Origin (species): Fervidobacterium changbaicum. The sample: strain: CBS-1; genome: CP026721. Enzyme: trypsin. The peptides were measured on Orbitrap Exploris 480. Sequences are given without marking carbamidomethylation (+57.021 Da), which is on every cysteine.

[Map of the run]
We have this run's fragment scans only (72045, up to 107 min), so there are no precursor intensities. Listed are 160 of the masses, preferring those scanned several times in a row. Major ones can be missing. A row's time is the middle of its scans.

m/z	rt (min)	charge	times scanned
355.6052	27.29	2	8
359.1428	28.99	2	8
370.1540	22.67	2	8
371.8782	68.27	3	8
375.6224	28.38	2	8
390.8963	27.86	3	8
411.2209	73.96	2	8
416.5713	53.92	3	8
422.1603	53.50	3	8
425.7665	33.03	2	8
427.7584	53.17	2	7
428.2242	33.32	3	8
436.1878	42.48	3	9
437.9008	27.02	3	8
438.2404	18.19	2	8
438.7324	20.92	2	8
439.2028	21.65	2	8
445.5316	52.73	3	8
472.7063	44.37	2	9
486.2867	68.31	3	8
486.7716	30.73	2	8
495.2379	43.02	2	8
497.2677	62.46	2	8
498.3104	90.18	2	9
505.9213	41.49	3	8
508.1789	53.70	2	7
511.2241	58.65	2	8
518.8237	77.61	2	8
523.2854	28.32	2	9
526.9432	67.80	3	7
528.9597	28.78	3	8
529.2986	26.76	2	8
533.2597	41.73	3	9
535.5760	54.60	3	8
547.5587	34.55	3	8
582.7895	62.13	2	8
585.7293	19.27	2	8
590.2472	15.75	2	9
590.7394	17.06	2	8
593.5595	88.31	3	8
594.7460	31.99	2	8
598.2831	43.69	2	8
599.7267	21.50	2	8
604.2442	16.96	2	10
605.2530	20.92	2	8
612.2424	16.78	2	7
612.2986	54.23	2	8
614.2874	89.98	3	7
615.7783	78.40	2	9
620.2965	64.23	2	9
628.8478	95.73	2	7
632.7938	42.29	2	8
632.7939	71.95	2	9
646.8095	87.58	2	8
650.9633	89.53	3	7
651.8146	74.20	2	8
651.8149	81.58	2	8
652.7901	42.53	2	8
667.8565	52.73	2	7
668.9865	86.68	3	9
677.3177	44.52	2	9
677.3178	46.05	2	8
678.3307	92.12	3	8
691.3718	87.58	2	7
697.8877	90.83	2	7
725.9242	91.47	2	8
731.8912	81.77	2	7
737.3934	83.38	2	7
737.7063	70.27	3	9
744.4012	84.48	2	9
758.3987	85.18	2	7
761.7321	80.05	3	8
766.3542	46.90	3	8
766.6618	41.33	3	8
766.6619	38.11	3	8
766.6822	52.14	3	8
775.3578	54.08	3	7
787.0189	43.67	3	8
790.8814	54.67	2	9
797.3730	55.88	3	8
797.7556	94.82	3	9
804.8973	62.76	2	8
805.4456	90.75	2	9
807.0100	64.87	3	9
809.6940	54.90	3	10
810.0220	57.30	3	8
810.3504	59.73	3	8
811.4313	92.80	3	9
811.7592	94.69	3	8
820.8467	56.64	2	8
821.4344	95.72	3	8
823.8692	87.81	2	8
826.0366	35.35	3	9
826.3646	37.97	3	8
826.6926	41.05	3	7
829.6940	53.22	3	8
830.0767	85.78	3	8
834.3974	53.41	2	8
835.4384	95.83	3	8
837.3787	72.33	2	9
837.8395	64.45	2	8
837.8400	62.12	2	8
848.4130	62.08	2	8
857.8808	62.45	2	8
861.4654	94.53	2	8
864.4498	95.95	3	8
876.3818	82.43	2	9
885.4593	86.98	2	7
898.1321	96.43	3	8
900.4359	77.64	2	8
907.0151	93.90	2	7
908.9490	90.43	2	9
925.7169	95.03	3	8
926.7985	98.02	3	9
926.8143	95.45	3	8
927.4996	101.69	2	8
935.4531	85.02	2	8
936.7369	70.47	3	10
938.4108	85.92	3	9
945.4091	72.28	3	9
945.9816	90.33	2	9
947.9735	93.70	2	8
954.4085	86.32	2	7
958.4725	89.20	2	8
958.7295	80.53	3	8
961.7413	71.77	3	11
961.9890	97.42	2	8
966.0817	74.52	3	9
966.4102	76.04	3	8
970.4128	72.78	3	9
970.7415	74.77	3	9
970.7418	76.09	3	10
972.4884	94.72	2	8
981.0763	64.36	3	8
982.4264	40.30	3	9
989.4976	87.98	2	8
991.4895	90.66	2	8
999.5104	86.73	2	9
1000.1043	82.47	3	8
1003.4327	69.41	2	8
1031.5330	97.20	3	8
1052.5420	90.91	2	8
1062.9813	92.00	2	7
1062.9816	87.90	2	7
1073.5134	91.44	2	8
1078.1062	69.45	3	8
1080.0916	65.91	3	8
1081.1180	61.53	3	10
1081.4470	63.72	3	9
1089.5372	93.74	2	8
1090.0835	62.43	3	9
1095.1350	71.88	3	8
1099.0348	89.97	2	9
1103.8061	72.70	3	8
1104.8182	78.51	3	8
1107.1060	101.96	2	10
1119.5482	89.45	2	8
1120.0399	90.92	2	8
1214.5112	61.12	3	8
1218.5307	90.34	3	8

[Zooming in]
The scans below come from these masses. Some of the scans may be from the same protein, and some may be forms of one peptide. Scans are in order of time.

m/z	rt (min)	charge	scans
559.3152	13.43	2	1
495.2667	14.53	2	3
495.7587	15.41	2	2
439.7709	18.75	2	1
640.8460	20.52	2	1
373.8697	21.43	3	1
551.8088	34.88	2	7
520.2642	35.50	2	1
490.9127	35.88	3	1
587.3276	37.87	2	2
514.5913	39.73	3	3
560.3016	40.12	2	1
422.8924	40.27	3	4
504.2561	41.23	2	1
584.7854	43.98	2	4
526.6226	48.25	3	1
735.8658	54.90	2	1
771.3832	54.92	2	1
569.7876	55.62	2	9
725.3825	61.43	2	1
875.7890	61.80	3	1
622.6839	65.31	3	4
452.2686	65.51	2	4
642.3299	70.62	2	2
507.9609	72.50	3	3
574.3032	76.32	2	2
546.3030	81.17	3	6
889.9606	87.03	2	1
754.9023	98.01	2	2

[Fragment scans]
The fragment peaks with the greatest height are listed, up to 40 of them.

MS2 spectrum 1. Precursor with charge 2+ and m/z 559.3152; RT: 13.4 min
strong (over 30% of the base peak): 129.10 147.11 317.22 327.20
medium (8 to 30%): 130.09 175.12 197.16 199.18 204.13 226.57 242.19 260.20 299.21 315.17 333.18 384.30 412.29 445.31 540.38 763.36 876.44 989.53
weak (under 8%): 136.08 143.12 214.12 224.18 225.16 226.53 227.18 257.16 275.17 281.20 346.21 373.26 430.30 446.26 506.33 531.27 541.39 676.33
Proposed sequence: KIISSQDAQK 0.99
Protein: Peptide ABC transporter substrate-binding protein (CBS1_06675, A0ABX5QSF3)
Fragment assignments: y1-H2O (129.10) | y1-NH3 (130.09) | y1 (147.11) | b2-H2O (224.18) | b2-NH3 (225.16) | b2 (242.19) | y2-H2O (257.16) | y2 (275.17) | y3 (346.21) | y6 (676.33) | y7 (763.36) | y8 (876.44) | y9 (989.53)

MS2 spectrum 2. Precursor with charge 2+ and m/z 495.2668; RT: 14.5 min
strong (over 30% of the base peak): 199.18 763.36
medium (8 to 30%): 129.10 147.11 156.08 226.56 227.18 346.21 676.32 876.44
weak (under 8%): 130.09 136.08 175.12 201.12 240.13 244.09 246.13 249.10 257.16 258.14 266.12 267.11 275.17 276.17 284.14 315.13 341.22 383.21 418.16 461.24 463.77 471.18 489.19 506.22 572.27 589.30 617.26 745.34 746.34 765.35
Compared with scan 1, this peptide measures about 128.10 Da lighter. Recurring here: scan 1's y1, y2, y3, y6, y7 and y8.
Proposed sequence: IISSQDAQK 0.99
Protein: Peptide ABC transporter substrate-binding protein (CBS1_06675, A0ABX5QSF3)
Fragment assignments: y1-H2O (129.10) | y1-NH3 (130.09) | y1 (147.11) | a2 (199.18) | internal-IS (201.12) | b2 (227.18) | internal-QD (244.09) | y2-H2O (257.16) | y2-NH3 (258.14) | y2 (275.17) | internal-QDA (315.13) | y3 (346.21) | internal-SSQD (418.16) | y4 (461.24) | y5-NH3 (572.27) | y5 (589.30) | y6 (676.32) | y7-NH3 (746.34) | y7 (763.36) | y8 (876.44)

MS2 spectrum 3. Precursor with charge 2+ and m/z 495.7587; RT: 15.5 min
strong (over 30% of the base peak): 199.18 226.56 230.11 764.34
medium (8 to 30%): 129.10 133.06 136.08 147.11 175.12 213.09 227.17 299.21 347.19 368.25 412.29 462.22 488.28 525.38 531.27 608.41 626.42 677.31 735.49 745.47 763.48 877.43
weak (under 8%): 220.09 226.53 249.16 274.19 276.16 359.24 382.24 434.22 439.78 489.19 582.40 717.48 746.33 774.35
Compared with scan 2, the neutral mass is about 0.98 Da heavier. Shared peaks include scan 2's b2 and y1. Moved by the same mass: scan 2's y2 to 276.16, y3 to 347.19, y4 to 462.22, y6 to 677.31, y7 to 764.34.
Proposed sequence: IISSQDAQ[Deamidated]K 0.99
Protein: Peptide ABC transporter substrate-binding protein (CBS1_06675, A0ABX5QSF3)
Fragment assignments: y1-H2O (129.10) | y1 (147.11) | a2 (199.18) | b2 (227.17) | y2 (276.16) | y3 (347.19) | y4 (462.22) | y6 (677.31) | y7-H2O (746.33) | y7 (764.34) | y8 (877.43)

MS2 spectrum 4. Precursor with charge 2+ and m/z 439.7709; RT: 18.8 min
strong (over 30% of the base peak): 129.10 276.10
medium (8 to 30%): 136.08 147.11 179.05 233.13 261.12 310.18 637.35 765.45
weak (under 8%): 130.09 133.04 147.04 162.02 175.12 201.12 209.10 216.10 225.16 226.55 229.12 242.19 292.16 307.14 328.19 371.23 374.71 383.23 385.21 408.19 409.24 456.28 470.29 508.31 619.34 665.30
Proposed sequence: LKEVVYK 0.99
Protein: Peptide ABC transporter substrate-binding protein (CBS1_06675, A0ABX5QSF3)
Fragment assignments: y1-H2O (129.10) | y1-NH3 (130.09) | imm(Y) (136.08) | y1 (147.11) | b2-NH3 (225.16) | b2 (242.19) | y2-H2O (292.16) | y2 (310.18) | internal-EVV (328.19) | b3 (371.23) | y6-NH3(2+) (374.71) | y6(2+) (383.23) | y3 (409.24) | internal-KEVV (456.28) | b4 (470.29) | y4 (508.31) | y5-H2O (619.34) | y5 (637.35) | y6 (765.45)

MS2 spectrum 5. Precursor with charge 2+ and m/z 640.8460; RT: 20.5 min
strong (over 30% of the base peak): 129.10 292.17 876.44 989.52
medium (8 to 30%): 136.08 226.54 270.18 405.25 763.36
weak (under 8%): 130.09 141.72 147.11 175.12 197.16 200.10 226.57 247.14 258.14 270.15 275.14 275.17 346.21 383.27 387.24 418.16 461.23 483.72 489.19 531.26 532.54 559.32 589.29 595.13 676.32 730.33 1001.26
Relative to scan 1, this peptide measures about 163.06 Da heavier. The peaks in common include that scan's y1, y2, y3, y6, y7, y8 and y9. Shifted by that mass: that scan's b2 to 405.25 (b3 here).
Proposed sequence: YKIISSQDAQK 0.99
Protein: Peptide ABC transporter substrate-binding protein (CBS1_06675, A0ABX5QSF3)
Fragment assignments: y1-H2O (129.10) | y1-NH3 (130.09) | imm(Y) (136.08) | y1 (147.11) | internal-AQ (200.10) | y2-NH3 (258.14) | b2-NH3 (275.14) | y2 (275.17) | b2 (292.17) | y3 (346.21) | b3-H2O (387.24) | b3 (405.25) | internal-SSQD (418.16) | y4 (461.23) | y10(2+) (559.32) | y5 (589.29) | y6 (676.32) | y7 (763.36) | y8 (876.44) | y9 (989.52)

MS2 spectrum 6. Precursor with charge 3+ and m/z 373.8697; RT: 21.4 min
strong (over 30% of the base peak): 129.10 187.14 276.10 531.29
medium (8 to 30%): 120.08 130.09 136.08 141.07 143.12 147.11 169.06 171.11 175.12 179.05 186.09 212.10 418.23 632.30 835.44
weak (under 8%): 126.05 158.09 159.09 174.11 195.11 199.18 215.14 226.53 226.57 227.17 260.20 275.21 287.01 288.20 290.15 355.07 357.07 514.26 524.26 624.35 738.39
Proposed sequence: VANPNYWKK 0.99
Protein: Peptide ABC transporter substrate-binding protein (CBS1_06675, A0ABX5QSF3)
Fragment assignments: y1-H2O (129.10) | y1-NH3 (130.09) | imm(Y) (136.08) | a2 (143.12) | y1 (147.11) | imm(W) (159.09) | b2 (171.11) | y2 (275.21) | y6(2+) (418.23) | y4 (624.35) | y5 (738.39) | y6 (835.44)

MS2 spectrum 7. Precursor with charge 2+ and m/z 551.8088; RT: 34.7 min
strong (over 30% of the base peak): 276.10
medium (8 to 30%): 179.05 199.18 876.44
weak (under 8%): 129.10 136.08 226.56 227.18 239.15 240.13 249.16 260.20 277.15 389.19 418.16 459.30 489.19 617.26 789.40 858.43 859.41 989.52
Relative to scan 2, the neutral mass is about 113.08 Da heavier. Shared peaks include scan 2's b2. Moved by the same mass: scan 2's y1 to 260.20 (y2 here), y3 to 459.30 (y4 here), y6 to 789.40 (y7 here), y7 to 876.44 (y8 here), y8 to 989.52 (y9 here).
Proposed sequence: IISSQDAQKL 0.99
Protein: Peptide ABC transporter substrate-binding protein (CBS1_06675, A0ABX5QSF3)
Fragment assignments: a2 (199.18) | b2 (227.18) | y2 (260.20) | internal-SSQD (418.16) | y4 (459.30) | y7 (789.40) | y8-H2O (858.43) | y8-NH3 (859.41) | y8 (876.44) | y9 (989.52)

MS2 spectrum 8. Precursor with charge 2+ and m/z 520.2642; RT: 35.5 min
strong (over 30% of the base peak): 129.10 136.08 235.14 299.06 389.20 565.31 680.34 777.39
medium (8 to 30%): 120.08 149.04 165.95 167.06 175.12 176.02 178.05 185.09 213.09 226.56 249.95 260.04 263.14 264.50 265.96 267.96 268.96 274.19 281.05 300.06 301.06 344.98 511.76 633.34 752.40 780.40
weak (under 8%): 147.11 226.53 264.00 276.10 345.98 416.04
Proposed sequence: YVPDQYVR 0.98
Protein: Peptide ABC transporter substrate-binding protein (CBS1_06675, A0ABX5QSF3)
Fragment assignments: imm(Y) (136.08) | y1 (175.12) | internal-PD-CO (185.09) | internal-PD (213.09) | a2 (235.14) | b2 (263.14) | y2 (274.19) | y6(2+) (389.20) | prec-NH3(2+) (511.76) | y4 (565.31) | y5 (680.34) | y6 (777.39)

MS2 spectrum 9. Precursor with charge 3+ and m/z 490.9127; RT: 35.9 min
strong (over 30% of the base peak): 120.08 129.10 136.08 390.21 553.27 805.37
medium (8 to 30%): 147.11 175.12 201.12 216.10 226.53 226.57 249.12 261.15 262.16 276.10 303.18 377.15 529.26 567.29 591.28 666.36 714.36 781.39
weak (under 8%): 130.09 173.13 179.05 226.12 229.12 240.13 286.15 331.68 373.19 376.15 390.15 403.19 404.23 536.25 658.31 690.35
Proposed sequence: FEKGEVDIYSQR 0.99
Protein: Peptide ABC transporter substrate-binding protein (CBS1_06675, A0ABX5QSF3)
Fragment assignments: imm(F) (120.08) | imm(Y) (136.08) | y1 (175.12) | internal-EV-CO (201.12) | internal-SQ (216.10) | internal-EV (229.12) | a2 (249.12) | y2-NH3 (286.15) | y2 (303.18) | y3-NH3 (373.19) | y3 (390.21) | b7(2+) (403.19) | y4-NH3 (536.25) | y4 (553.27) | b5 (591.28) | y5 (666.36) | b6 (690.35) | y6 (781.39) | b7 (805.37)

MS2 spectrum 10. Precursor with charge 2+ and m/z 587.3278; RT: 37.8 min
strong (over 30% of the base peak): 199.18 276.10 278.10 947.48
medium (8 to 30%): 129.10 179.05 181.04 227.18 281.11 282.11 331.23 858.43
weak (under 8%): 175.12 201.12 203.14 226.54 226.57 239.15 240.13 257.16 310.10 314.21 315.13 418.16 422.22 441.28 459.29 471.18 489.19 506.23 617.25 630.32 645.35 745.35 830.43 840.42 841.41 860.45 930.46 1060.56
Relative to scan 7, the neutral mass is about 71.04 Da heavier. Shared peaks include scan 7's b2. Moved by the same mass: scan 7's y2 to 331.23 (y3 here), y7 to 860.45 (y8 here), y8 to 947.48 (y9 here), y9 to 1060.56 (y10 here).
Proposed sequence: IISSQDAQKLA 0.99
Protein: Peptide ABC transporter substrate-binding protein (CBS1_06675, A0ABX5QSF3)
Fragment assignments: a2 (199.18) | y2 (203.14) | b2 (227.18) | b3 (314.21) | internal-QDA (315.13) | y3 (331.23) | internal-SSQD (418.16) | y4 (459.29) | y8 (860.45) | y9-NH3 (930.46) | y9 (947.48) | y10 (1060.56)

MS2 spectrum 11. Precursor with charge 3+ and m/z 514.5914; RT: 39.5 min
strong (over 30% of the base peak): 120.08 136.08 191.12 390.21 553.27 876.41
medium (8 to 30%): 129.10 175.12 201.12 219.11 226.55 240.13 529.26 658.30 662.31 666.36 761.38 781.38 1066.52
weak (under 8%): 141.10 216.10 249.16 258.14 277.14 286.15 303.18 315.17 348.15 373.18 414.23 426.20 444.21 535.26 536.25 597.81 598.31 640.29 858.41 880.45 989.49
Relative to scan 9, this peptide measures about 71.04 Da heavier. Recurring here: that scan's y1, y2, y3, y4, y5 and y6. Shifted by that mass: scan 9's b5 to 662.31 (b6 here), b6 to 761.38 (b7 here), b7 to 876.41 (b8 here).
Proposed sequence: AFEKGEVDIYSQR 0.99
Protein: Peptide ABC transporter substrate-binding protein (CBS1_06675, A0ABX5QSF3)
Fragment assignments: imm(F) (120.08) | imm(Y) (136.08) | y1 (175.12) | a2 (191.12) | internal-SQ (216.10) | b2 (219.11) | internal-EK-H2O (240.13) | internal-EK (258.14) | y4(2+) (277.14) | y2-NH3 (286.15) | y2 (303.18) | internal-EKG (315.17) | b3 (348.15) | y3-NH3 (373.18) | y3 (390.21) | internal-KGEV (414.23) | internal-EKGE (444.21) | y4-H2O (535.26) | y4-NH3 (536.25) | y4 (553.27) | y10(2+) (597.81) | y10(2+) isotope (598.31) | b6 (662.31) | y5 (666.36) | b7 (761.38) | y6 (781.38) | b8 (876.41) | y7 (880.45) | b9 (989.49) | y9 (1066.52)

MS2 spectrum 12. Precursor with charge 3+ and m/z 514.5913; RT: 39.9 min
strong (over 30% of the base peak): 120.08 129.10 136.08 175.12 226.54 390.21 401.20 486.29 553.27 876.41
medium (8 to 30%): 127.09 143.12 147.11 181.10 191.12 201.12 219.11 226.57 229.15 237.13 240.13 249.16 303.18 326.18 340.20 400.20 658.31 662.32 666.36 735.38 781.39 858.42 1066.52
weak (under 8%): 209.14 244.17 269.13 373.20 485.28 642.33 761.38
Same precursor as scan 11 and at about the same time. The peaks in common include that scan's b8, y1, y2, y3, y4, y5, y6 and y9.
Proposed sequence: AFEKGEVDIYSQR 0.99
Protein: Peptide ABC transporter substrate-binding protein (CBS1_06675, A0ABX5QSF3)
Fragment assignments: imm(F) (120.08) | imm(Y) (136.08) | y1 (175.12) | a2 (191.12) | b2 (219.11) | y2 (303.18) | y3 (390.21) | y4 (553.27) | b6 (662.32) | y5 (666.36) | b7 (761.38) | y6 (781.39) | b8 (876.41) | y9 (1066.52)

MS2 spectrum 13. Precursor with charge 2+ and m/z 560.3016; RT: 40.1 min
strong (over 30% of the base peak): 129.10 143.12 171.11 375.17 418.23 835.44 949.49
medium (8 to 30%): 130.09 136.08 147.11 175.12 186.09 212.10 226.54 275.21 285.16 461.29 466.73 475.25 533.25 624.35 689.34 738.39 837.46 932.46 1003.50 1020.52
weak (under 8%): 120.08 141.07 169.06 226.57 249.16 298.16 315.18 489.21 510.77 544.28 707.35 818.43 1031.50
Same neutral mass as scan 6, in a different charge state, but 19 min later. The peaks in common include that scan's b2, y1, y2, y4, y5, y6 and y6(2+).
Proposed sequence: VANPNYWKK 0.99
Protein: Peptide ABC transporter substrate-binding protein (CBS1_06675, A0ABX5QSF3)
Fragment assignments: y1-H2O (129.10) | y1-NH3 (130.09) | imm(Y) (136.08) | a2 (143.12) | y1 (147.11) | b2 (171.11) | internal-AN (186.09) | internal-NP (212.10) | y2 (275.21) | b3 (285.16) | internal-WK (315.18) | internal-PNY (375.17) | y6(2+) (418.23) | y3 (461.29) | y7-NH3(2+) (466.73) | y7(2+) (475.25) | internal-NPNY (489.21) | y8(2+) (510.77) | y4 (624.35) | internal-PNYWK (689.34) | y5 (738.39) | y6-NH3 (818.43) | y6 (835.44) | y7-NH3 (932.46) | y7 (949.49) | y8-NH3 (1003.50) | y8 (1020.52)

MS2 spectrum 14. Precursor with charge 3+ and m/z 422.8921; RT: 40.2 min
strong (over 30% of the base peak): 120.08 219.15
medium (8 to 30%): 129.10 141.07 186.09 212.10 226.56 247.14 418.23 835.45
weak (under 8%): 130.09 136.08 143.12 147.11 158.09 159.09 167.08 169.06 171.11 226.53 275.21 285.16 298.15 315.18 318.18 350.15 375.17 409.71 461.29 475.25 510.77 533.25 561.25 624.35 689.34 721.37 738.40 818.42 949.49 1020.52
Against scan 13, this peptide measures about 147.07 Da heavier. Recurring here: scan 13's y4, y5, y6, y6(2+), y7, y7(2+), y8 and y8(2+). Shifted by that mass: scan 13's b2 to 318.18 (b3 here).
Proposed sequence: FVANPNYWKK 0.99
Protein: Peptide ABC transporter substrate-binding protein (CBS1_06675, A0ABX5QSF3)
Fragment assignments: imm(F) (120.08) | y1-H2O (129.10) | y1-NH3 (130.09) | imm(Y) (136.08) | internal-VA-CO (143.12) | y1 (147.11) | internal-AN-CO (158.09) | imm(W) (159.09) | internal-VA (171.11) | internal-AN (186.09) | internal-NP (212.10) | a2 (219.15) | b2 (247.14) | y2 (275.21) | internal-VAN (285.16) | internal-WK (315.18) | b3 (318.18) | internal-YW (350.15) | internal-PNY (375.17) | y6-NH3(2+) (409.71) | y6(2+) (418.23) | y3 (461.29) | y7(2+) (475.25) | y8(2+) (510.77) | internal-PNYW (561.25) | y4 (624.35) | internal-PNYWK (689.34) | y5-NH3 (721.37) | y5 (738.40) | y6-NH3 (818.42) | y6 (835.45) | y7 (949.49) | y8 (1020.52)

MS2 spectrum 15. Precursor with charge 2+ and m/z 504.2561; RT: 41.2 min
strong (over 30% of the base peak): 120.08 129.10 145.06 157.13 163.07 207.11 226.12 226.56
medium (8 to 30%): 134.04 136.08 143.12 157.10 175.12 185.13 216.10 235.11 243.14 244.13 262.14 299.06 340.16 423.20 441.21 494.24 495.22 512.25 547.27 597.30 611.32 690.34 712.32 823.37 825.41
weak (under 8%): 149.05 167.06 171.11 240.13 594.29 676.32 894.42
Proposed sequence: LAFEKGEVD 0.85
Protein: Peptide ABC transporter substrate-binding protein (CBS1_06675, A0ABX5QSF3)
Fragment assignments: imm(F) (120.08) | y1 (134.04) | a2 (157.13) | b2 (185.13) | y5 (547.27) | y6 (676.32) | y8 (894.42)

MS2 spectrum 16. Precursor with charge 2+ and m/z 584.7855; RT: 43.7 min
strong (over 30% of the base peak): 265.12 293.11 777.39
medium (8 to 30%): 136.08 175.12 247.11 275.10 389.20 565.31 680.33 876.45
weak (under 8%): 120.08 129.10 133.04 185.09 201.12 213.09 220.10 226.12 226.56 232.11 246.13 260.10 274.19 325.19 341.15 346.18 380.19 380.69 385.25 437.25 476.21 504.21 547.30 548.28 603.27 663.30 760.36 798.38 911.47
Compared with scan 8, this peptide measures about 129.04 Da heavier. Shared peaks include that scan's y1, y2, y4, y5, y6 and y6(2+).
Proposed sequence: EYVPDQYVR 0.99
Protein: Peptide ABC transporter substrate-binding protein (CBS1_06675, A0ABX5QSF3)
Fragment assignments: imm(Y) (136.08) | y1 (175.12) | internal-PD-CO (185.09) | internal-PD (213.09) | a2 (265.12) | y2 (274.19) | b2-H2O (275.10) | b2 (293.11) | internal-PDQ (341.15) | y6-H2O(2+) (380.19) | y6-NH3(2+) (380.69) | y6(2+) (389.20) | y3 (437.25) | internal-PDQY (504.21) | y4-H2O (547.30) | y4-NH3 (548.28) | y4 (565.31) | internal-PDQYV (603.27) | y5-NH3 (663.30) | y5 (680.33) | y6-NH3 (760.36) | y6 (777.39) | y7 (876.45)

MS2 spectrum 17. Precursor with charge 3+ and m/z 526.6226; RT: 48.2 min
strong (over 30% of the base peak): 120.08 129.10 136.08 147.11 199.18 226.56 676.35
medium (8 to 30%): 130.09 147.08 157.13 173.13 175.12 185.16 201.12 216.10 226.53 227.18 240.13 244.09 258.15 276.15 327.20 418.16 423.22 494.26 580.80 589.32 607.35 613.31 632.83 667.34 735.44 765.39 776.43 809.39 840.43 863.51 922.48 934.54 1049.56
Against scan 10, the neutral mass is about 404.20 Da heavier. Recurring here: that scan's b2. Moved by the same mass: scan 10's y2 to 607.35 (y5 here), y3 to 735.44 (y6 here), y4 to 863.51 (y7 here).
Proposed sequence: IISSQDAQKLAFEK 0.99
Protein: Peptide ABC transporter substrate-binding protein (CBS1_06675, A0ABX5QSF3)
Fragment assignments: imm(F) (120.08) | y1-H2O (129.10) | y1-NH3 (130.09) | y1 (147.11) | internal-IS-CO (173.13) | a2 (199.18) | internal-IS (201.12) | internal-SQ (216.10) | b2 (227.18) | internal-QD (244.09) | y2-H2O (258.15) | y2 (276.15) | internal-SSQD (418.16) | y3 (423.22) | y4 (494.26) | y10-NH3(2+) (580.80) | y10(2+) (589.32) | y5 (607.35) | y11(2+) (632.83) | y12-H2O(2+) (667.34) | y12(2+) (676.35) | y6 (735.44) | y7 (863.51) | y8 (934.54) | y9 (1049.56)

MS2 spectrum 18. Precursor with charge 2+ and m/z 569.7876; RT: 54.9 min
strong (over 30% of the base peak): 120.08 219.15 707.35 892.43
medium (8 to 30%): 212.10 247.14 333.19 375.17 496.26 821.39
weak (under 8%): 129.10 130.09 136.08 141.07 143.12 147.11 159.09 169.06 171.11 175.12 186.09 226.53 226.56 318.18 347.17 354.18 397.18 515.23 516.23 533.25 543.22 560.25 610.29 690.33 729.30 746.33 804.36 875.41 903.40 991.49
Relative to scan 14, the neutral mass is about 128.09 Da lighter. Recurring here: scan 14's b2, b3 and y1. Moved by the same mass, divided by the ion's charge: scan 14's y3 to 333.19 (y2 here), y4 to 496.26 (y3 here), y5 to 610.29 (y4 here), y6 to 707.35 (y5 here), y6(2+) to 354.18 (y5(2+) here).
Proposed sequence: FVANPNYWK 0.99
Protein: Peptide ABC transporter substrate-binding protein (CBS1_06675, A0ABX5QSF3)
Fragment assignments: imm(F) (120.08) | y1-H2O (129.10) | y1-NH3 (130.09) | imm(Y) (136.08) | internal-VA-CO (143.12) | y1 (147.11) | imm(W) (159.09) | internal-VA (171.11) | internal-AN (186.09) | internal-NP (212.10) | a2 (219.15) | b2 (247.14) | b3 (318.18) | y2 (333.19) | y5(2+) (354.18) | internal-PNY (375.17) | internal-ANPN (397.18) | y3 (496.26) | y4 (610.29) | y5-NH3 (690.33) | y5 (707.35) | y6-NH3 (804.36) | y6 (821.39) | y7-NH3 (875.41) | y7 (892.43) | y8 (991.49)

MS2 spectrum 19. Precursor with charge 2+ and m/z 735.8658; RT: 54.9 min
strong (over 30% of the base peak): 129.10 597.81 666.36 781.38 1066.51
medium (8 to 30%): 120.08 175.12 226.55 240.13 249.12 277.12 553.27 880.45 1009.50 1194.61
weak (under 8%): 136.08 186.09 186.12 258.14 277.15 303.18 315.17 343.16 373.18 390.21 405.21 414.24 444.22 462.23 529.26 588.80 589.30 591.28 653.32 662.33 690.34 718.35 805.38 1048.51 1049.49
The same neutral mass as scan 9, at another charge, but 19 min later. The peaks in common include that scan's b5, b6, y1, y2, y3, y4, y5 and y6.
Proposed sequence: FEKGEVDIYSQR 0.99
Protein: Peptide ABC transporter substrate-binding protein (CBS1_06675, A0ABX5QSF3)
Fragment assignments: imm(F) (120.08) | imm(Y) (136.08) | y1 (175.12) | internal-KG (186.12) | internal-EK-H2O (240.13) | a2 (249.12) | internal-EK (258.14) | b2 (277.12) | internal-IY (277.15) | y2 (303.18) | internal-EKG (315.17) | y3-NH3 (373.18) | y3 (390.21) | b3 (405.21) | internal-KGEV (414.24) | b4-H2O (444.22) | b4 (462.23) | y4 (553.27) | y10-H2O(2+) (588.80) | y10-NH3(2+) (589.30) | b5 (591.28) | y10(2+) (597.81) | y11-H2O(2+) (653.32) | y11(2+) (662.33) | y5 (666.36) | b6 (690.34) | y6 (781.38) | y7 (880.45) | y8 (1009.50) | y9-H2O (1048.51) | y9-NH3 (1049.49) | y9 (1066.51) | y10 (1194.61)

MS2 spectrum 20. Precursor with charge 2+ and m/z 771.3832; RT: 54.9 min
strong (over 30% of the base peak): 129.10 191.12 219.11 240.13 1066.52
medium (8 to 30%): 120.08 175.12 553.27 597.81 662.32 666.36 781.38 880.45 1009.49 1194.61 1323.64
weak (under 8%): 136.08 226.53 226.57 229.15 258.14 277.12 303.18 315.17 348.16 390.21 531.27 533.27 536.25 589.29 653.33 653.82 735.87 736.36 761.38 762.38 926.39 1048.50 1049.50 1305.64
The same neutral mass as scan 12, in a different charge state, but 15 min later. The peaks in common include scan 12's b7, y1, y2, y3, y4, y5, y6 and y9.
Proposed sequence: AFEKGEVDIYSQR 0.99
Protein: Peptide ABC transporter substrate-binding protein (CBS1_06675, A0ABX5QSF3)
Fragment assignments: imm(F) (120.08) | imm(Y) (136.08) | y1 (175.12) | a2 (191.12) | b2 (219.11) | internal-EK-H2O (240.13) | internal-EK (258.14) | internal-FE (277.12) | y2 (303.18) | internal-EKG (315.17) | b3 (348.16) | y3 (390.21) | b5 (533.27) | y4-NH3 (536.25) | y4 (553.27) | y10-NH3(2+) (589.29) | y10(2+) (597.81) | y11-H2O(2+) (653.33) | y11-H2O(2+) isotope (653.82) | y5 (666.36) | y12(2+) (735.87) | b7 (761.38) | prec-H2O(2+) (762.38) | y6 (781.38) | y7 (880.45) | y8 (1009.49) | y9-H2O (1048.50) | y9-H2O isotope (1049.50) | y9 (1066.52) | y10 (1194.61) | y11-H2O (1305.64) | y11 (1323.64)

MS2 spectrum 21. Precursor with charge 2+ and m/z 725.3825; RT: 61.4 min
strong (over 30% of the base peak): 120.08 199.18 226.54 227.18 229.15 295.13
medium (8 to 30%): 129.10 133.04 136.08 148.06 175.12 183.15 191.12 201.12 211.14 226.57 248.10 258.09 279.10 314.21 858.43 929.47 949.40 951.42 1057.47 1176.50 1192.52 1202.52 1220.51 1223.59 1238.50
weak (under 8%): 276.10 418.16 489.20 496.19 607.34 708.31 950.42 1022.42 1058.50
Against scan 17, this peptide measures about 128.10 Da lighter. The peaks in common include that scan's b2. Shifted by that mass: scan 17's y2 to 148.06 (y1 here), y3 to 295.13 (y2 here), y6 to 607.34 (y5 here).
Proposed sequence: IISSQDAQKLAFE 0.80
Protein: Peptide ABC transporter substrate-binding protein (CBS1_06675, A0ABX5QSF3), if the peptide is right
Fragment assignments: imm(F) (120.08) | y1 (148.06) | a2 (199.18) | b2 (227.18) | y2 (295.13) | b3 (314.21) | internal-SSQD (418.16) | y5 (607.34) | y11 (1223.59)

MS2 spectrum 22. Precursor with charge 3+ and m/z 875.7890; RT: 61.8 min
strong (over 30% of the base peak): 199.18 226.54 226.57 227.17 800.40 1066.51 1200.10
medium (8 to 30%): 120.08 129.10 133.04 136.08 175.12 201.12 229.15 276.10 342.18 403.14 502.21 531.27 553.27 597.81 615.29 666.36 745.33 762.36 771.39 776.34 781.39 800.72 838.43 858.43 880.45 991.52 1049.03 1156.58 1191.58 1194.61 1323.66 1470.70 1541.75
Compared with scan 17, the neutral mass is about 1047.50 Da heavier. Shared peaks include scan 17's b2. Shifted by that mass, divided by the ion's charge: scan 17's y1 to 1194.61 (y10 here), y2 to 1323.66 (y11 here), y3 to 1470.70 (y12 here), y4 to 1541.75 (y13 here), y11(2+) to 1156.58 (y20(2+) here).
Proposed sequence: IISSQDAQKLAFEKGEVDIYSQR 0.99
Protein: Peptide ABC transporter substrate-binding protein (CBS1_06675, A0ABX5QSF3)
Fragment assignments: imm(F) (120.08) | imm(Y) (136.08) | y1 (175.12) | a2 (199.18) | internal-IS (201.12) | b2 (227.17) | y4 (553.27) | y10(2+) (597.81) | y5 (666.36) | y13(2+) (771.39) | y6 (781.39) | y21(3+) (800.40) | y7 (880.45) | y17(2+) (991.52) | y18(2+) (1049.03) | y9 (1066.51) | y20(2+) (1156.58) | y21-NH3(2+) (1191.58) | y10 (1194.61) | y21(2+) (1200.10) | y11 (1323.66) | y12 (1470.70) | y13 (1541.75)

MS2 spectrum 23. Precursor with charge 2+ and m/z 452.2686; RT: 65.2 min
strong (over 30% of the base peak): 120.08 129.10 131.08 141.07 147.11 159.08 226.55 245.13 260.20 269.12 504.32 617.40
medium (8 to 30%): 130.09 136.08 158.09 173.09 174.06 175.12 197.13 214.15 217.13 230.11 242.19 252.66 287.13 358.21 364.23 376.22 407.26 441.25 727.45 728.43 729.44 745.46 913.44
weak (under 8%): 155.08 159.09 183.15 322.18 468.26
Proposed sequence: GTQLPFLK 0.99
Protein: Peptide ABC transporter substrate-binding protein (CBS1_06675, A0ABX5QSF3)
Fragment assignments: imm(F) (120.08) | y1-H2O (129.10) | y1-NH3 (130.09) | a2 (131.08) | b2-H2O (141.07) | y1 (147.11) | b2 (159.08) | internal-PF-CO (217.13) | internal-TQ (230.11) | y2-H2O (242.19) | internal-PF (245.13) | y4(2+) (252.66) | y2 (260.20) | b3-H2O (269.12) | b3 (287.13) | internal-LPF (358.21) | y3 (407.26) | y4 (504.32) | y5 (617.40) | y6 (745.46)

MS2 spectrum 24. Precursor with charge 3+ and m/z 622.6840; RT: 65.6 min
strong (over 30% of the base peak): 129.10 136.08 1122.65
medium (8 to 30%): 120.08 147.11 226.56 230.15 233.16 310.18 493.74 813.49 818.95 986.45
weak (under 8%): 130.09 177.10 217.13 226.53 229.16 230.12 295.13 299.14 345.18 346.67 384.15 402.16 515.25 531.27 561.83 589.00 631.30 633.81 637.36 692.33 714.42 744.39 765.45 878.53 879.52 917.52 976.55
Against scan 4, the neutral mass is about 987.50 Da heavier. Recurring here: scan 4's y1, y2, y5 and y6.
Proposed sequence: TKDGTQLPFLKEVVYK 0.99
Protein: Peptide ABC transporter substrate-binding protein (CBS1_06675, A0ABX5QSF3)
Fragment assignments: imm(F) (120.08) | y1-H2O (129.10) | y1-NH3 (130.09) | imm(Y) (136.08) | y1 (147.11) | b2 (230.15) | y2 (310.18) | b3 (345.18) | internal-DGTQ (402.16) | y9(2+) (561.83) | y15(3+) (589.00) | b6 (631.30) | y5 (637.36) | internal-PFLKEV (714.42) | b7 (744.39) | y6 (765.45) | y14(2+) (818.95) | y7 (878.53) | y9 (1122.65)

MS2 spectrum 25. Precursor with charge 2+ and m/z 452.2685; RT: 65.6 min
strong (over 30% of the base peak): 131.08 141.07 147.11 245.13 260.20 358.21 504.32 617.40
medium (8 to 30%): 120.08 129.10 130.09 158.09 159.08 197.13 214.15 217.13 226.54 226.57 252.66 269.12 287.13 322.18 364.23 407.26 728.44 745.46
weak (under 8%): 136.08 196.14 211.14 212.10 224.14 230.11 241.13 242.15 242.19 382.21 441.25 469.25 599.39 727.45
The same precursor as scan 23 and at about the same time. The peaks in common include scan 23's b3, y1, y2, y3, y4, y4(2+), y5 and y6.
Proposed sequence: GTQLPFLK 0.99
Protein: Peptide ABC transporter substrate-binding protein (CBS1_06675, A0ABX5QSF3)
Fragment assignments: imm(F) (120.08) | y1-H2O (129.10) | y1-NH3 (130.09) | a2 (131.08) | b2-H2O (141.07) | y1 (147.11) | b2 (159.08) | internal-LP (211.14) | internal-TQ-H2O (212.10) | internal-QL-CO (214.15) | internal-PF-CO (217.13) | internal-TQ (230.11) | internal-QL (242.15) | y2-H2O (242.19) | internal-PF (245.13) | y4(2+) (252.66) | y2 (260.20) | b3-H2O (269.12) | b3 (287.13) | internal-LPF (358.21) | b4-H2O (382.21) | y3 (407.26) | y4 (504.32) | y5 (617.40) | y6-NH3 (728.44) | y6 (745.46)

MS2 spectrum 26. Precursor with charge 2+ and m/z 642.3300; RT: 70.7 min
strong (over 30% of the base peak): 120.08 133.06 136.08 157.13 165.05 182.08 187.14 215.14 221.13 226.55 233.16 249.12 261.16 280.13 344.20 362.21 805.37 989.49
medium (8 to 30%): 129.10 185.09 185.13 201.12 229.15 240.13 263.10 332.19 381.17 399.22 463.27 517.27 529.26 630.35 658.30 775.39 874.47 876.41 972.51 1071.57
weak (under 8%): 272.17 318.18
Proposed sequence: LAFEKGEVDIY 0.99
Protein: Peptide ABC transporter substrate-binding protein (CBS1_06675, A0ABX5QSF3)
Fragment assignments: imm(F) (120.08) | imm(Y) (136.08) | a2 (157.13) | y1 (182.08) | b2 (185.13) | b3 (332.19) | b7 (775.39) | b8 (874.47) | b9 (989.49)

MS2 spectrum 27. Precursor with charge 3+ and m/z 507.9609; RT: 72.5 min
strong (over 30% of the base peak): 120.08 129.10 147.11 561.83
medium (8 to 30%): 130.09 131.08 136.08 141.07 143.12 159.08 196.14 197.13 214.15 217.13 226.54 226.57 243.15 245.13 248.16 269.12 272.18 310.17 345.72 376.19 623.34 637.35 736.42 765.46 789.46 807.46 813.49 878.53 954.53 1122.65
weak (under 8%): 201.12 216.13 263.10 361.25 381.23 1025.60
Against scan 24, this peptide measures about 344.17 Da lighter. Recurring here: scan 24's y1, y2, y5, y7, y9 and y9(2+).
Proposed sequence: GTQLPFLKEVVYK 0.99
Protein: Peptide ABC transporter substrate-binding protein (CBS1_06675, A0ABX5QSF3)
Fragment assignments: imm(F) (120.08) | y1-H2O (129.10) | y1-NH3 (130.09) | a2 (131.08) | imm(Y) (136.08) | b2-H2O (141.07) | y1 (147.11) | b2 (159.08) | internal-PF-CO (217.13) | internal-PF (245.13) | b3-H2O (269.12) | y2 (310.17) | y9(2+) (561.83) | y5 (637.35) | y7 (878.53) | y8 (1025.60) | y9 (1122.65)

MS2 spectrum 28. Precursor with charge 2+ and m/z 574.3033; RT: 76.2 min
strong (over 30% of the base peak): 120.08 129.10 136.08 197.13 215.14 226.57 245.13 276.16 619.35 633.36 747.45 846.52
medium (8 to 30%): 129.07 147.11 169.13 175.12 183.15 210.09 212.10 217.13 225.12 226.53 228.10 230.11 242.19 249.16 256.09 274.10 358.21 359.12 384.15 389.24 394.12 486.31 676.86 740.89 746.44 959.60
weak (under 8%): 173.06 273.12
Proposed sequence: DGTQLPFLKE 0.99
Protein: Peptide ABC transporter substrate-binding protein (CBS1_06675, A0ABX5QSF3)
Fragment assignments: imm(F) (120.08) | b2 (173.06) | b3-H2O (256.09) | b3 (274.10) | y2 (276.16) | internal-LPF (358.21) | b4-H2O (384.15) | y3 (389.24) | internal-PFLK (486.31) | y5 (633.36) | y6 (746.44)

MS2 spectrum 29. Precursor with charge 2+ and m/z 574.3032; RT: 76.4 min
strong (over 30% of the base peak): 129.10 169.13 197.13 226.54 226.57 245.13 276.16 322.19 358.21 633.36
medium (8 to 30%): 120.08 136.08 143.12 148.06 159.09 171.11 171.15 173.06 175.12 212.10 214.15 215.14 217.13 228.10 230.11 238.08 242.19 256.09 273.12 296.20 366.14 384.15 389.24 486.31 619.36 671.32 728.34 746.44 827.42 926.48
The same precursor as scan 28 and at about the same time. Recurring here: scan 28's b2, y2, y3 and y5.
Proposed sequence: DGTQLPFLKE 0.99
Protein: Peptide ABC transporter substrate-binding protein (CBS1_06675, A0ABX5QSF3)
Fragment assignments: imm(F) (120.08) | y1 (148.06) | b2 (173.06) | b3-H2O (256.09) | y2 (276.16) | internal-LPF (358.21) | b4-H2O (384.15) | y3 (389.24) | internal-PFLK (486.31) | y5 (633.36)

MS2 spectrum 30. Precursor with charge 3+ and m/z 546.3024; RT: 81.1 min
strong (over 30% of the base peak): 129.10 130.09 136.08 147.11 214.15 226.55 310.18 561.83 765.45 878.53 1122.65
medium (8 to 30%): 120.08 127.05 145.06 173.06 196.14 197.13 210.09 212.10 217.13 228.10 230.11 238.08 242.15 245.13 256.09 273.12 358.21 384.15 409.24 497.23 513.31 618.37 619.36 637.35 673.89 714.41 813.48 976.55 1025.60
Compared with scan 27, this peptide measures about 115.02 Da heavier. The peaks in common include that scan's y1, y2, y5, y7, y8, y9 and y9(2+).
Proposed sequence: DGTQLPFLKEVVYK 0.99
Protein: Peptide ABC transporter substrate-binding protein (CBS1_06675, A0ABX5QSF3)
Fragment assignments: imm(F) (120.08) | y1-H2O (129.10) | y1-NH3 (130.09) | imm(Y) (136.08) | a2 (145.06) | y1 (147.11) | b2 (173.06) | internal-TQ-H2O (212.10) | internal-QL-CO (214.15) | internal-PF-CO (217.13) | internal-TQ (230.11) | internal-QL (242.15) | internal-PF (245.13) | b3-H2O (256.09) | y2 (310.18) | internal-LPF (358.21) | b4-H2O (384.15) | y3 (409.24) | b5-H2O (497.23) | y8(2+) (513.31) | y9(2+) (561.83) | y10(2+) (618.37) | y5 (637.35) | y11-NH3(2+) (673.89) | internal-PFLKEV (714.41) | y6 (765.45) | y7 (878.53) | y8 (1025.60) | y9 (1122.65)

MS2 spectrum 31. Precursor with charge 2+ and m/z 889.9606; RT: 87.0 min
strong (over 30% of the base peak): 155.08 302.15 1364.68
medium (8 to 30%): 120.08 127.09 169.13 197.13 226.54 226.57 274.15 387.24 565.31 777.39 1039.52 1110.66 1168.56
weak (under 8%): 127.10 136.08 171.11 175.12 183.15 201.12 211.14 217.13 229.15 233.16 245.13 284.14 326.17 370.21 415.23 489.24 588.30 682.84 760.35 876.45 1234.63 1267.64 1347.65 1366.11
Against scan 16, the neutral mass is about 610.35 Da heavier. Shared peaks include that scan's y1, y4, y6 and y7.
Proposed sequence: GPFIPVEYVPDQYVR 0.99
Protein: Peptide ABC transporter substrate-binding protein (CBS1_06675, A0ABX5QSF3)
Fragment assignments: imm(F) (120.08) | a2 (127.09) | imm(Y) (136.08) | b2 (155.08) | internal-PV-CO (169.13) | y1 (175.12) | internal-IP-CO (183.15) | internal-PV (197.13) | internal-IP (211.14) | internal-PF-CO (217.13) | internal-PF (245.13) | a3 (274.15) | b3-H2O (284.14) | b3 (302.15) | internal-PVE (326.17) | a4 (387.24) | b4 (415.23) | internal-PVEY (489.24) | y4 (565.31) | internal-PVEYV (588.30) | y11(2+) (682.84) | y6-NH3 (760.35) | y6 (777.39) | y7 (876.45) | y8 (1039.52) | y9 (1168.56) | y10 (1267.64) | y11-NH3 (1347.65) | y11 (1364.68)

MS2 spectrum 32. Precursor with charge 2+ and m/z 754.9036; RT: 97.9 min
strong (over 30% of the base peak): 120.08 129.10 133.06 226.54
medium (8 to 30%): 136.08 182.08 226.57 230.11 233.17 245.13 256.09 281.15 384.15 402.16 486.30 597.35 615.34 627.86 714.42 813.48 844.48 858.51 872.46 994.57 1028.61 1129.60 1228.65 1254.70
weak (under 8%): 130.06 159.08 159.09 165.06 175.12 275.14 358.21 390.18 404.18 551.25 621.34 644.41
Compared with scan 30, this peptide measures about 128.09 Da lighter. Shifted by that mass: that scan's y2 to 182.08 (y1 here), y3 to 281.15 (y2 here), y9 to 994.57 (y8 here).
Proposed sequence: DGTQLPFLKEVVY 0.99
Protein: Peptide ABC transporter substrate-binding protein (CBS1_06675, A0ABX5QSF3)
Fragment assignments: imm(F) (120.08) | imm(Y) (136.08) | y1 (182.08) | b3-H2O (256.09) | y2 (281.15) | internal-LPF (358.21) | b4-H2O (384.15) | b4 (402.16) | internal-PFLKEV (714.42) | b8 (872.46) | y8 (994.57) | b10 (1129.60) | b11 (1228.65)

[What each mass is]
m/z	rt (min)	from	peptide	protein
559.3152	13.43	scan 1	KIISSQDAQK	Peptide ABC transporter substrate-binding protein (A0ABX5QSF3)
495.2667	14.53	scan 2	IISSQDAQK	Peptide ABC transporter substrate-binding protein (A0ABX5QSF3)
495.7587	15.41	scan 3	IISSQDAQ[Deamidated]K	Peptide ABC transporter substrate-binding protein (A0ABX5QSF3)
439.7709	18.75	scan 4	LKEVVYK	Peptide ABC transporter substrate-binding protein (A0ABX5QSF3)
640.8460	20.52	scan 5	YKIISSQDAQK	Peptide ABC transporter substrate-binding protein (A0ABX5QSF3)
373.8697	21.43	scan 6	VANPNYWKK	Peptide ABC transporter substrate-binding protein (A0ABX5QSF3)
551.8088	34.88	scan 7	IISSQDAQKL	Peptide ABC transporter substrate-binding protein (A0ABX5QSF3)
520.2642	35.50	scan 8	YVPDQYVR	Peptide ABC transporter substrate-binding protein (A0ABX5QSF3)
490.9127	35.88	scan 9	FEKGEVDIYSQR	Peptide ABC transporter substrate-binding protein (A0ABX5QSF3)
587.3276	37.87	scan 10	IISSQDAQKLA	Peptide ABC transporter substrate-binding protein (A0ABX5QSF3)
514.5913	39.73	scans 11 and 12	AFEKGEVDIYSQR	Peptide ABC transporter substrate-binding protein (A0ABX5QSF3)
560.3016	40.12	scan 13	VANPNYWKK	Peptide ABC transporter substrate-binding protein (A0ABX5QSF3)
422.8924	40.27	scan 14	FVANPNYWKK	Peptide ABC transporter substrate-binding protein (A0ABX5QSF3)
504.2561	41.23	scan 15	LAFEKGEVD	Peptide ABC transporter substrate-binding protein (A0ABX5QSF3)
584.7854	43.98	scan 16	EYVPDQYVR	Peptide ABC transporter substrate-binding protein (A0ABX5QSF3)
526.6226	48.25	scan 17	IISSQDAQKLAFEK	Peptide ABC transporter substrate-binding protein (A0ABX5QSF3)
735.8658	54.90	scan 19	FEKGEVDIYSQR	Peptide ABC transporter substrate-binding protein (A0ABX5QSF3)
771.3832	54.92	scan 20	AFEKGEVDIYSQR	Peptide ABC transporter substrate-binding protein (A0ABX5QSF3)
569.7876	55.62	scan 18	FVANPNYWK	Peptide ABC transporter substrate-binding protein (A0ABX5QSF3)
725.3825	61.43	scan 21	IISSQDAQKLAFE (uncertain)	Peptide ABC transporter substrate-binding protein (A0ABX5QSF3), if the peptide is right
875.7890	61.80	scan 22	IISSQDAQKLAFEKGEVDIYSQR	Peptide ABC transporter substrate-binding protein (A0ABX5QSF3)
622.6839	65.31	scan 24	TKDGTQLPFLKEVVYK	Peptide ABC transporter substrate-binding protein (A0ABX5QSF3)
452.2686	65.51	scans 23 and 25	GTQLPFLK	Peptide ABC transporter substrate-binding protein (A0ABX5QSF3)
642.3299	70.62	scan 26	LAFEKGEVDIY	Peptide ABC transporter substrate-binding protein (A0ABX5QSF3)
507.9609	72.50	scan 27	GTQLPFLKEVVYK	Peptide ABC transporter substrate-binding protein (A0ABX5QSF3)
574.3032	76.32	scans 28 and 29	DGTQLPFLKE	Peptide ABC transporter substrate-binding protein (A0ABX5QSF3)
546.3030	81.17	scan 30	DGTQLPFLKEVVYK	Peptide ABC transporter substrate-binding protein (A0ABX5QSF3)
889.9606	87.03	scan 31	GPFIPVEYVPDQYVR	Peptide ABC transporter substrate-binding protein (A0ABX5QSF3)
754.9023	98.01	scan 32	DGTQLPFLKEVVY	Peptide ABC transporter substrate-binding protein (A0ABX5QSF3)

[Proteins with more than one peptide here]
- Scans 1, 2, 3, 4, 5, 6, 7, 8, 9, 10, 11, 12, 13, 14, 15, 16, 17, 18, 19, 20, 22, 23, 24, 25, 26, 27, 28, 29, 30, 31 and 32: 24 peptides of Peptide ABC transporter substrate-binding protein (CBS1_06675, A0ABX5QSF3). These scans cover residues 213-276 of its 582 residues. Scan 21 may belong here too.